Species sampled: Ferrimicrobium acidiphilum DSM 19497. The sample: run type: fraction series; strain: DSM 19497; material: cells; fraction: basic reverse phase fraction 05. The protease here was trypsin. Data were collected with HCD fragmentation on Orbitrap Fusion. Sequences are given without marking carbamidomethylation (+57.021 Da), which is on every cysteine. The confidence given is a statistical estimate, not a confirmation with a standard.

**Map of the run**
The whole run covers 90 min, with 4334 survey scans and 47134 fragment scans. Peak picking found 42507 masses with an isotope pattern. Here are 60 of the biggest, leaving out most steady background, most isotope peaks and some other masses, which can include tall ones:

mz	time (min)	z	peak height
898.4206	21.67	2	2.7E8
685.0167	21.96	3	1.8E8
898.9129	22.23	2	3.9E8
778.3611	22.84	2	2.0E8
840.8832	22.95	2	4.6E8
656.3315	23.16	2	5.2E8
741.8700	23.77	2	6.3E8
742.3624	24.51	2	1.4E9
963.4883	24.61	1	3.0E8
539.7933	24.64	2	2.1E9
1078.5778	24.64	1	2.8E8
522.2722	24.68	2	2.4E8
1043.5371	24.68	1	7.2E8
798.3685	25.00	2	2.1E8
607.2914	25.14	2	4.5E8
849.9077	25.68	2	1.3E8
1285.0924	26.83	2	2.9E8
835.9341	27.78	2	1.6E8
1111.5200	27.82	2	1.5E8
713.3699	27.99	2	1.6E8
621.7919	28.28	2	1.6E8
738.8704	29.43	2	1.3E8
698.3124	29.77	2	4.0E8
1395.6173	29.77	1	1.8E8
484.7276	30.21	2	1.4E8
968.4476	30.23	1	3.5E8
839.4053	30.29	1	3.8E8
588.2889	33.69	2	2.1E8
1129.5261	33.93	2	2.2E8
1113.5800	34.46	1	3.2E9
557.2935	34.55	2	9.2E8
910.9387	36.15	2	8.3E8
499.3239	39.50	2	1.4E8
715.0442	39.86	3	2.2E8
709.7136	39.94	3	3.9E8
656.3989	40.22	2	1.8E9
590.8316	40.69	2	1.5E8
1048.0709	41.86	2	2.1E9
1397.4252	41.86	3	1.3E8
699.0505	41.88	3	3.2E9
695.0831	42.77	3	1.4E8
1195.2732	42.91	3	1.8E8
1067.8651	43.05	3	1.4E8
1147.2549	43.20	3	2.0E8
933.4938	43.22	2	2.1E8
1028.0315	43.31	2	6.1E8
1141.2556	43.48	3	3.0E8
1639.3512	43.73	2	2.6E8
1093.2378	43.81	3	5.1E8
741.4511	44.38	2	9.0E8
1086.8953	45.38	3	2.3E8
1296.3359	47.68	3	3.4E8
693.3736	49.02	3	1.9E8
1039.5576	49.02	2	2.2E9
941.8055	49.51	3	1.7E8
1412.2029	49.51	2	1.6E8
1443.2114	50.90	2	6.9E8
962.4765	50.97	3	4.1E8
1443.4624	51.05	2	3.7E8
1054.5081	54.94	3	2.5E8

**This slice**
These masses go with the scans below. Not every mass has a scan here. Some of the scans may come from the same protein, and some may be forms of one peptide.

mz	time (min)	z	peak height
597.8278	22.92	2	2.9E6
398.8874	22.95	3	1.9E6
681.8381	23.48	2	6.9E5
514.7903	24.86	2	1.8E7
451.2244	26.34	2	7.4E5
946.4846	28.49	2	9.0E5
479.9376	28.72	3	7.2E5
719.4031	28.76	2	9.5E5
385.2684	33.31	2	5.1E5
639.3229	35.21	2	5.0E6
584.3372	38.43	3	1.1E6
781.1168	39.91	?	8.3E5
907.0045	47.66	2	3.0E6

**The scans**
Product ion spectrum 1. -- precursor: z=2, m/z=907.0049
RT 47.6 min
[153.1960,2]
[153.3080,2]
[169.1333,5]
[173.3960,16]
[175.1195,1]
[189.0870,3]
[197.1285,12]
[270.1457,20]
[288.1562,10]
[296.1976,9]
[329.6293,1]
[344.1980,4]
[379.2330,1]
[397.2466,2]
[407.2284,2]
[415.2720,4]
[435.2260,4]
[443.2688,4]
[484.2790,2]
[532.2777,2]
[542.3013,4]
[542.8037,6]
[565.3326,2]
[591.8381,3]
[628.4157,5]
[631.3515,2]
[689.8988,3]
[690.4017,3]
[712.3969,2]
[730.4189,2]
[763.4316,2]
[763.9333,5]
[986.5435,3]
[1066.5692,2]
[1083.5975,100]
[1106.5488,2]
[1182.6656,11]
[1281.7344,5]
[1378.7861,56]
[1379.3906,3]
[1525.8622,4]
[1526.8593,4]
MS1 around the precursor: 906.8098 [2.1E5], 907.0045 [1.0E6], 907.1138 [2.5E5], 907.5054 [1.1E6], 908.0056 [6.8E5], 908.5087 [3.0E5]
Assigned peaks:
- 175.1195: y1 +R
- 628.4157: y6
- 986.5435: y9 +GWD
- 1083.5975: y10 +P
- 542.3013: y10^2
- 1182.6656: y11 +V
- 591.8381: y11^2
- 1281.7344: y12 +V
- 1378.7861: y13 +P
- 689.8988: y13^2
- 1525.8622: y14 +F
- 763.4316: y14^2
- 189.0870: b2 +TS
- 288.1562: b3 +V
- 435.2260: b4 +F
- 532.2777: b5 +P
- 631.3515: b6 +V
- 730.4189: b7 +V
- 1066.5692: y10-17
- 270.1457: b3-18
- 407.2284: a4
- 169.1333: internal-PV-28
- 197.1285: internal-PV
- 296.1976: internal-PVV
- 344.1980: internal-VFP
- 443.2688: internal-VFPV
- 690.4017: y13^2 M+1
- 1526.8593: y14 M+1
Candidates:
  TSVFPVVPGWDLAGIVR, probability 99%

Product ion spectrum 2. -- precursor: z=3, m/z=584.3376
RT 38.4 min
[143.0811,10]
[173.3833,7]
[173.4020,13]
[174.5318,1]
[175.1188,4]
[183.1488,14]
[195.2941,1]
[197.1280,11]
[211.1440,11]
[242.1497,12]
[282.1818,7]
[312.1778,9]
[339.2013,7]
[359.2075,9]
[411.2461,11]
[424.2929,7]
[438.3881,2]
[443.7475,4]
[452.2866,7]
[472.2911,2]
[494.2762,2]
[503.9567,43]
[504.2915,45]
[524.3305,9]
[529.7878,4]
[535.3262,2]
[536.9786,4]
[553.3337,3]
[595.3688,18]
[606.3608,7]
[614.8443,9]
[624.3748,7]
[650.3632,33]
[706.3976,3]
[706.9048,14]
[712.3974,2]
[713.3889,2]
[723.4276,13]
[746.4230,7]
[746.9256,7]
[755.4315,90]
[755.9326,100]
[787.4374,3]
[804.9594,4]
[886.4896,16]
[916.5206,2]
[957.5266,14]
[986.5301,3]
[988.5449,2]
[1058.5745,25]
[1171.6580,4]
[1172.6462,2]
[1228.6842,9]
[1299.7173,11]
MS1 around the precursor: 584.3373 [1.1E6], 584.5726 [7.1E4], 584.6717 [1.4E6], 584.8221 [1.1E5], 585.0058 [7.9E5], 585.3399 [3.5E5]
Assigned peaks:
- 175.1188: y1 +R
- 312.1778: y2 +H
- 411.2461: y3 +V
- 524.3305: y4 +L
- 595.3688: y5 +A
- 723.4276: y6 +Q
- 886.4896: y7 +Y
- 443.7475: y7^2
- 957.5266: y8 +A
- 1058.5745: y9 +T
- 529.7878: y9^2
- 1171.6580: y10 +L
- 1228.6842: y11 +G
- 614.8443: y11^2
- 1299.7173: y12 +A
- 650.3632: y12^2
- 706.9048: y13^2 +L
- 755.4315: y14^2 +P
- 503.9567: y14^3
- 804.9594: y15^2 +V
- 536.9786: y15^3
- 143.0811: b2 +AA
- 242.1497: b3 +V
- 339.2013: b4 +P
- 452.2866: b5 +L
- 706.3976: y6-17
- 746.4230: y14-18^2
- 424.2929: a5
- 183.1488: internal-PL-28
- 197.1280: internal-VP
- 211.1440: internal-PL
- 282.1818: internal-PLA
- 553.3337: internal-PLAGLT
- 504.2915: y14^3 M+1
- 746.9256: y14-18^2 M+1
- 755.9326: y14^2 M+1
Candidates:
  AAVPLAGLTAYQALVHR, probability 99%

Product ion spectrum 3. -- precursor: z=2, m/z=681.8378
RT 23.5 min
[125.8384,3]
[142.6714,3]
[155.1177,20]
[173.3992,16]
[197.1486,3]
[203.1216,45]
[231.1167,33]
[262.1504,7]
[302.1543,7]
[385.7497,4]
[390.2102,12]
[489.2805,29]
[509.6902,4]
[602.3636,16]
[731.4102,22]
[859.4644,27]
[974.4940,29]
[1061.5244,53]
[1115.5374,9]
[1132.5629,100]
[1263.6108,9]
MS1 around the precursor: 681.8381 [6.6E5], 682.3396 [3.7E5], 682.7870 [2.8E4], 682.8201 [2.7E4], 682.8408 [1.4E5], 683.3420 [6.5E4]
Assigned peaks:
- 262.1504: y2 +SR
- 390.2102: y3 +Q
- 489.2805: y4 +V
- 602.3636: y5 +I
- 731.4102: y6 +E
- 859.4644: y7 +Q
- 974.4940: y8 +D
- 1061.5244: y9 +S
- 1132.5629: y10 +A
- 1263.6108: y11 +M
- 231.1167: b2 +VM
- 302.1543: b3 +A
- 1115.5374: y10-17
- 203.1216: a2
Candidates:
  VMASDQEIVQSR, probability 99%

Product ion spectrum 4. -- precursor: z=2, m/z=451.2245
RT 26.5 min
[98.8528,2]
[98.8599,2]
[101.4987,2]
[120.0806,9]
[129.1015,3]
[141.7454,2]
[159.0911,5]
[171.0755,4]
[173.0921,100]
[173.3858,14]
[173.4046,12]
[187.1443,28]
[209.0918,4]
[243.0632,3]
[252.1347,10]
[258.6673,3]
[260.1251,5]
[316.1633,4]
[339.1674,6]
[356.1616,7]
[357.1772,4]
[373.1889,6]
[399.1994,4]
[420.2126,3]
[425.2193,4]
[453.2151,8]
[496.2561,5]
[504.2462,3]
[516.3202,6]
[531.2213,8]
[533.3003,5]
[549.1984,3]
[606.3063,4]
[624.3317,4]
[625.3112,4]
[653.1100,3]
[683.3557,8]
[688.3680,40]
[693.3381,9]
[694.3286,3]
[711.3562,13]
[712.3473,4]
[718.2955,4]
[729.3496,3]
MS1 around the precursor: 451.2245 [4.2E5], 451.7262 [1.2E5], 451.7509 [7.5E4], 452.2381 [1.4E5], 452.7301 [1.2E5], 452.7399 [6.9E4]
Assigned peaks:
- 173.0921: y2 +PG
- 260.1251: y3 +S
- 373.1889: b3 +QPF
- 729.3496: b7
- 209.0918: b2-17
- 356.1616: b3-17
- 453.2151: b4-17
- 711.3562: b7-18
- 316.1633: internal-FPA
- 357.1772: internal-PATS
- 120.0806: Imm-F
Candidates:
  QPFPATSPG, probability 35%

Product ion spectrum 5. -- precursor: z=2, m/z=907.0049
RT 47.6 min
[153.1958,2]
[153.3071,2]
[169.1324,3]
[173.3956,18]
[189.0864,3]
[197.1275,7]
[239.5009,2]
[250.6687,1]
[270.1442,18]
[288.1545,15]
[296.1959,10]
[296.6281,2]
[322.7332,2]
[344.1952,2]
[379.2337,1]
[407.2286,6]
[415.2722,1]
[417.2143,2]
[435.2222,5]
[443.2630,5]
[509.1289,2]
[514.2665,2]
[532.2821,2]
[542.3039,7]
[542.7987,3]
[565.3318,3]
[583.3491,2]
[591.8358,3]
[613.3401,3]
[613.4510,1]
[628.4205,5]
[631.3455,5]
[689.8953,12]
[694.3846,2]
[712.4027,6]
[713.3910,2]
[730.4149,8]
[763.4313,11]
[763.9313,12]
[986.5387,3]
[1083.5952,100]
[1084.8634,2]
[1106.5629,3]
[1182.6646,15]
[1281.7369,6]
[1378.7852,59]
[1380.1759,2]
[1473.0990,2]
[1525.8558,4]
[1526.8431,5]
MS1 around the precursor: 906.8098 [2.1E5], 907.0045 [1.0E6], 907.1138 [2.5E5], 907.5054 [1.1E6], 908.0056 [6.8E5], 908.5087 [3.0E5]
Same precursor as scan 1 and at about the same time. Shared peaks include that scan's y10^2, y11, y11^2, y12, y13, y13^2, y14 and y14^2.
Assigned peaks:
- 628.4205: y6
- 986.5387: y9 +GWD
- 1083.5952: y10 +P
- 542.3039: y10^2
- 1182.6646: y11 +V
- 591.8358: y11^2
- 1281.7369: y12 +V
- 1378.7852: y13 +P
- 689.8953: y13^2
- 1525.8558: y14 +F
- 763.4313: y14^2
- 189.0864: b2 +TS
- 288.1545: b3 +V
- 435.2222: b4 +F
- 532.2821: b5 +P
- 631.3455: b6 +V
- 730.4149: b7 +V
- 270.1442: b3-18
- 417.2143: b4-18
- 514.2665: b5-18
- 613.3401: b6-18
- 712.4027: b7-18
- 407.2286: a4
- 169.1324: internal-PV-28
- 197.1275: internal-PV
- 296.1959: internal-PVV
- 344.1952: internal-VFP
- 443.2630: internal-VFPV
- 763.9313: y14^2 M+1
Candidates:
  TSVFPVVPGWDLAGIVR, probability 99%

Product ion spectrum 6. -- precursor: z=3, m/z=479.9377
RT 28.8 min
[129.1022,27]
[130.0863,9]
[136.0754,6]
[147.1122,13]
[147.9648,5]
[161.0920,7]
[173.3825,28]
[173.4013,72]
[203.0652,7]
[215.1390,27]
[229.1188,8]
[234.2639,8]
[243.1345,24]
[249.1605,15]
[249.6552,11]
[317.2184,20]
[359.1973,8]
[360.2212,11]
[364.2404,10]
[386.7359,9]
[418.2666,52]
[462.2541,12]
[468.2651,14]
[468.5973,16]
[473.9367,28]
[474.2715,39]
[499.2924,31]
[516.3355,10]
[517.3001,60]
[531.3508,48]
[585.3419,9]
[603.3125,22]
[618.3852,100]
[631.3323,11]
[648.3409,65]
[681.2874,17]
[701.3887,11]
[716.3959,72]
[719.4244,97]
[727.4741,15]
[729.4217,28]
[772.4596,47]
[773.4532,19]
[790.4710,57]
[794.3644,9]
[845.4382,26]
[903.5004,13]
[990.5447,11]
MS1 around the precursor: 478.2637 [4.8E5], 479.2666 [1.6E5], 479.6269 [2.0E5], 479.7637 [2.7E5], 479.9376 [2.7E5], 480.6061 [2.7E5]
Assigned peaks:
- 147.1122: y1 +K
- 317.2184: y3 +GL
- 418.2666: y4 +T
- 531.3508: y5 +L
- 618.3852: y6 +S
- 719.4244: y7 +T
- 360.2212: y7^2
- 790.4710: y8 +A
- 517.3001: b5
- 648.3409: b6 +M
- 129.1022: y1-18
- 130.0863: y1-17
- 772.4596: y8-18
- 773.4532: y8-17
- 386.7359: y8-18^2
- 903.5004: y9-18
- 990.5447: y10-18
- 499.2924: b5-18
- 473.9367: parent-18^3
- 215.1390: internal-LT
- 474.2715: parent-18^3 M+1
Candidates:
  KLTSSMATSLTGLK, probability 99%

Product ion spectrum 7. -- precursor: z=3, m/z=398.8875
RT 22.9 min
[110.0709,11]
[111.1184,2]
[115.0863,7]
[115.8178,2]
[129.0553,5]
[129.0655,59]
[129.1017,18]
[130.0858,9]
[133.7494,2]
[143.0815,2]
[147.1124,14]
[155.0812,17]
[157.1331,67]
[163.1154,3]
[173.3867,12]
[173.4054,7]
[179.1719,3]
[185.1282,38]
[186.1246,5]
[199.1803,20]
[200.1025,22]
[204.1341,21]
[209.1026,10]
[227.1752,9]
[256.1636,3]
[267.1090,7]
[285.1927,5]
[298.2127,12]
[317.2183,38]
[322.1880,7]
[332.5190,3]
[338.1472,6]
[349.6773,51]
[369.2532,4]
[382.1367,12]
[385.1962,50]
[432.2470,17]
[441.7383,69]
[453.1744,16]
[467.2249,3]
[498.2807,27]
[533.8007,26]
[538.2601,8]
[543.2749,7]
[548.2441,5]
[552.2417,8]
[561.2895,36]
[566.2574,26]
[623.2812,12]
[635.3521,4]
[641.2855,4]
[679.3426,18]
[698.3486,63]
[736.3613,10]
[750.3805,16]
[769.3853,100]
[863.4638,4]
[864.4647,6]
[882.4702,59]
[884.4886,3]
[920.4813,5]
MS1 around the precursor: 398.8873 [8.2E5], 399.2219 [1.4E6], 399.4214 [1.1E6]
Assigned peaks:
- 147.1124: y1 +K
- 204.1341: y2 +G
- 317.2183: y3 +L
- 432.2470: y4 +D
- 561.2895: y5 +E
- 698.3486: y6 +H
- 349.6773: y6^2
- 769.3853: y7 +A
- 385.1962: y7^2
- 882.4702: y8 +I
- 441.7383: y8^2
- 498.2807: y9^2 +I
- 533.8007: y10^2 +A
- 129.0655: b2 +GA
- 200.1025: b3 +A
- 129.1017: y1-18
- 130.0858: y1-17
- 186.1246: y2-18
- 543.2749: y5-18
- 864.4647: y8-18
- 115.0863: internal-AA-28
- 143.0815: internal-AA
- 157.1331: internal-AI-28
- 185.1282: internal-AI
- 199.1803: internal-II-28
- 209.1026: internal-AH
- 227.1752: internal-II
- 256.1636: internal-AAI
- 267.1090: internal-HE
- 298.2127: internal-AII
- 322.1880: internal-IAH
- 338.1472: internal-AHE
- 369.2532: internal-AAII
- 382.1367: internal-HED
- 453.1744: internal-AHED
- 110.0709: Imm-H
Candidates:
  GAAIIAHEDLGK, probability 99%

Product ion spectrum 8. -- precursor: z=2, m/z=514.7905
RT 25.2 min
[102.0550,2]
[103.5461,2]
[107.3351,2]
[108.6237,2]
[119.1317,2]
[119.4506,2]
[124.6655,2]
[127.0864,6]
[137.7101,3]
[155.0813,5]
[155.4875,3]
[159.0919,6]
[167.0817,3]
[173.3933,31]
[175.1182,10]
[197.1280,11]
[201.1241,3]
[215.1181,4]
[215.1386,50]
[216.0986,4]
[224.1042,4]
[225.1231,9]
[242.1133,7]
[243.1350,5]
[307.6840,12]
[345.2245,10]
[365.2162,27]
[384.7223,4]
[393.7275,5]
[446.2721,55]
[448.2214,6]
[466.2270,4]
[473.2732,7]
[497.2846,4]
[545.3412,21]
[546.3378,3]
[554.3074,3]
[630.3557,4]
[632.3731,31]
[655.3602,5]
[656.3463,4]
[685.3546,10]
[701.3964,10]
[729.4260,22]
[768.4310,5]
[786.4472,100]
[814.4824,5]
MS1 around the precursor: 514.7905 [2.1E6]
Assigned peaks:
- 175.1182: y1 +R
- 345.2245: y3 +AV
- 446.2721: y4 +T
- 545.3412: y5 +V
- 632.3731: y6 +S
- 729.4260: y7 +P
- 365.2162: y7^2
- 786.4472: y8 +G
- 393.7275: y8^2
- 243.1350: b2 +EI
- 307.6840: y6-18^2
- 768.4310: y8-18
- 384.7223: y8-18^2
- 225.1231: b2-18
- 466.2270: b5-18
- 102.0550: a1
- 215.1386: a2
- 127.0864: internal-GP-28
- 155.0813: internal-GP
- 201.1241: internal-VT
- 224.1042: internal-GPS-18
- 242.1133: internal-GPS
Candidates:
  EIGPSVTAVR, probability 99%

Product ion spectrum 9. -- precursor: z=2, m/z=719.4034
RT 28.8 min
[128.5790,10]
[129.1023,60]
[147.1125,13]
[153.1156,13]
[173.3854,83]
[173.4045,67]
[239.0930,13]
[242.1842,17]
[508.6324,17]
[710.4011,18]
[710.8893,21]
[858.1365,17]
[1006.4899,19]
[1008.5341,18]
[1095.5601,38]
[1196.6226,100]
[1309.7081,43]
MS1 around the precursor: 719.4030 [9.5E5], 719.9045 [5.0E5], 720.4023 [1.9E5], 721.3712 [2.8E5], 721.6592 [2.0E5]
Assigned peaks:
- 147.1125: y1 +K
- 1008.5341: y10
- 1095.5601: y11 +S
- 1196.6226: y12 +T
- 1309.7081: y13 +L
- 242.1842: b2 +KL
- 129.1023: y1-18
- 710.4011: parent-18^2
- 710.8893: parent-17^2
Candidates:
  KLTSSMATSLTGLK, probability 90%

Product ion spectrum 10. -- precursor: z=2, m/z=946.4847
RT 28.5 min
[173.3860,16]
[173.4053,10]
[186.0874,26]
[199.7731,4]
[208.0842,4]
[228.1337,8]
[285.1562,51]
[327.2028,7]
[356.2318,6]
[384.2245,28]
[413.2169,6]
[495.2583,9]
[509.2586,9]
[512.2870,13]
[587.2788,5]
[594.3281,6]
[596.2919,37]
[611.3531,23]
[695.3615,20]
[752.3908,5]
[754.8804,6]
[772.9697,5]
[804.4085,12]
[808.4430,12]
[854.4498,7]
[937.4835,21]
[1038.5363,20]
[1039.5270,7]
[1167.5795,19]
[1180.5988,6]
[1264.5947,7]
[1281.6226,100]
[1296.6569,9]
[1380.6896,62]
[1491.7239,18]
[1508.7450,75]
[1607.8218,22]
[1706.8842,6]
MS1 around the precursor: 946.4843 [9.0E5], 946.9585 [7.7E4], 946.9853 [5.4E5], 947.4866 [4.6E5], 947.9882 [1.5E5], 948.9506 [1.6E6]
Assigned peaks:
- 509.2586: y5
- 596.2919: y6 +S
- 695.3615: y7 +V
- 808.4430: y8 +L
- 937.4835: y9 +E
- 1038.5363: y10 +T
- 1167.5795: y11 +Q(deam)
- 1281.6226: y12 +N
- 1380.6896: y13 +V
- 1508.7450: y14 +Q
- 754.8804: y14^2
- 1607.8218: y15 +V
- 804.4085: y15^2
- 1706.8842: y16 +V
- 186.0874: b2 +GQ
- 285.1562: b3 +V
- 384.2245: b4 +V
- 512.2870: b5 +Q
- 611.3531: b6 +V
- 854.4498: b8 +NQ(deam)
- 1264.5947: y12-17
- 1491.7239: y14-17
- 495.2583: b5-17
- 594.3281: b6-17
- 1180.5988: b11-17
- 356.2318: a4
- 228.1337: internal-QV
- 327.2028: internal-QVV
Candidates:
  GQVVQVNQ(deam)TELVSSSSTK, probability 98%

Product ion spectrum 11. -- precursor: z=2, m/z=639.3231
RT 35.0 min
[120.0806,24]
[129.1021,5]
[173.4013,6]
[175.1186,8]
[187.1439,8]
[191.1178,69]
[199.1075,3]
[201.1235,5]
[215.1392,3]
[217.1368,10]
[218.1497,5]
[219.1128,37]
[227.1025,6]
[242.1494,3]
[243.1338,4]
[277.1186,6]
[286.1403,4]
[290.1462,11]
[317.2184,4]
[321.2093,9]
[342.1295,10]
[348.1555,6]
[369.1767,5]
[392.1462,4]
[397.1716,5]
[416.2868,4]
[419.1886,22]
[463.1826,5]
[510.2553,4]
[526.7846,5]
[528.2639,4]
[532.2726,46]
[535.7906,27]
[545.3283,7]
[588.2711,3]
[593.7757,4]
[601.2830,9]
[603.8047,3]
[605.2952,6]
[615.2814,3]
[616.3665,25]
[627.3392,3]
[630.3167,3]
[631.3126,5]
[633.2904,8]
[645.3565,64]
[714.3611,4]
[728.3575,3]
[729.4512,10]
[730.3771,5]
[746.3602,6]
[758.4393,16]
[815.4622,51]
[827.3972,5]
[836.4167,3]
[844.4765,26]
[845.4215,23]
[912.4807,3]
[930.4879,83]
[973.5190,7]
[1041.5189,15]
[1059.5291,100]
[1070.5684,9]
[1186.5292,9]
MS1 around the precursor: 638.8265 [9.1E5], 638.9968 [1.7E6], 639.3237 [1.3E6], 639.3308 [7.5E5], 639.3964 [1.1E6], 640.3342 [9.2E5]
Assigned peaks:
- 175.1186: y1 +R
- 290.1462: y2 +D
- 419.1886: y3 +E
- 532.2726: y4 +L
- 645.3565: y5 +L
- 758.4393: y6 +L
- 815.4622: y7 +G
- 930.4879: y8 +D
- 1059.5291: y9 +E
- 603.8047: y10^2 +F
- 219.1128: b2 +AF
- 348.1555: b3 +E
- 463.1826: b4 +D
- 633.2904: b6 +GL
- 912.4807: y8-18
- 1041.5189: y9-18
- 615.2814: b6-18
- 728.3575: b7-18
- 191.1178: a2
- 605.2952: a6
- 630.3167: parent-18^2
- 215.1392: internal-LE-28
- 243.1338: internal-LE
- 277.1186: internal-FE
- 286.1403: internal-DGL
- 392.1462: internal-FED
- 120.0806: Imm-F
Candidates:
  AFEDGLLLEDR, probability 99%

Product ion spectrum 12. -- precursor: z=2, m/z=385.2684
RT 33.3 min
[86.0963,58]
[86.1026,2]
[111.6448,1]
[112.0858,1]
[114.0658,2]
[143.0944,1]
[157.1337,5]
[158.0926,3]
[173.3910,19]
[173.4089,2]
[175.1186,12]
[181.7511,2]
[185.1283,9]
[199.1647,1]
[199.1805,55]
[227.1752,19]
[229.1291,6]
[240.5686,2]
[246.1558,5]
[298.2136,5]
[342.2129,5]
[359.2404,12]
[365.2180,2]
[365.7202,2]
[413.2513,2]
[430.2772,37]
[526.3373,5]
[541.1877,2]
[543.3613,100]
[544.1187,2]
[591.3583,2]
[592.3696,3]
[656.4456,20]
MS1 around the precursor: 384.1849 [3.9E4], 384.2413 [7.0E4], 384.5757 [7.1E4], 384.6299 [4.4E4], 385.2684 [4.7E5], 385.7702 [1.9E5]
Assigned peaks:
- 175.1186: y1 +R
- 246.1558: y2 +A
- 359.2404: y3 +L
- 430.2772: y4 +A
- 543.3613: y5 +L
- 656.4456: y6 +L
- 227.1752: b2 +LL
- 158.0926: y1-17
- 229.1291: y2-17
- 342.2129: y3-17
- 413.2513: y4-17
- 526.3373: y5-17
- 199.1805: a2
- 157.1337: internal-LA-28
- 185.1283: internal-LA
- 298.2136: internal-LLA
- 86.0963: Imm-L/I
- 112.0858: Imm-R-17
Candidates:
  LLLALAR, probability 99%

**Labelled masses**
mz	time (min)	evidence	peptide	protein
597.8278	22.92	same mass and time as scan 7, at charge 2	GAAIIAHEDLGK	glyA
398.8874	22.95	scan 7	GAAIIAHEDLGK	glyA
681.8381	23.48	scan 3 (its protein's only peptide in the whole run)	VMASDQEIVQSR	Uncharacterized protein (A0A0D8FYL6) (rests on one peptide)
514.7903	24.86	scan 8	EIGPSVTAVR	Zinc-type alcohol dehydrogenase-like protein (A0A0D8FTQ5)
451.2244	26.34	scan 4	QPFPATSPG (only a guess)	Lipoprotein (A0A0D8FV87), if the peptide is right
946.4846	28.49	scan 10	GQVVQVNQ(deam)TELVSSSSTK	Lipoprotein (A0A0D8FV87)
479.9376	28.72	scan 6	KLTSSMATSLTGLK	Lipoprotein (A0A0D8FV87)
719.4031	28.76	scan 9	KLTSSMATSLTGLK	Lipoprotein (A0A0D8FV87)
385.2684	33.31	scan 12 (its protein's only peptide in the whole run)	LLLALAR	rsmI (rests on one peptide)
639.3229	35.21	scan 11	AFEDGLLLEDR	gbh
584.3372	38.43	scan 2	AAVPLAGLTAYQALVHR	Zinc-type alcohol dehydrogenase-like protein (A0A0D8FTQ5)
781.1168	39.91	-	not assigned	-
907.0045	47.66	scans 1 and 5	TSVFPVVPGWDLAGIVR	Zinc-type alcohol dehydrogenase-like protein (A0A0D8FTQ5)

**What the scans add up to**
- Scans 1, 2, 5 and 8: 3 peptides of Zinc-type alcohol dehydrogenase-like protein (FEAC_15920, A0A0D8FTQ5). These scans cover residues 56-82 and 125-141 of its 307 residues.
- Scans 6, 9 and 10: 2 peptides of Lipoprotein (FEAC_11280, A0A0D8FV87). These scans cover residues 162-175 and 187-204 of its 236 residues. Scan 4 may belong here too.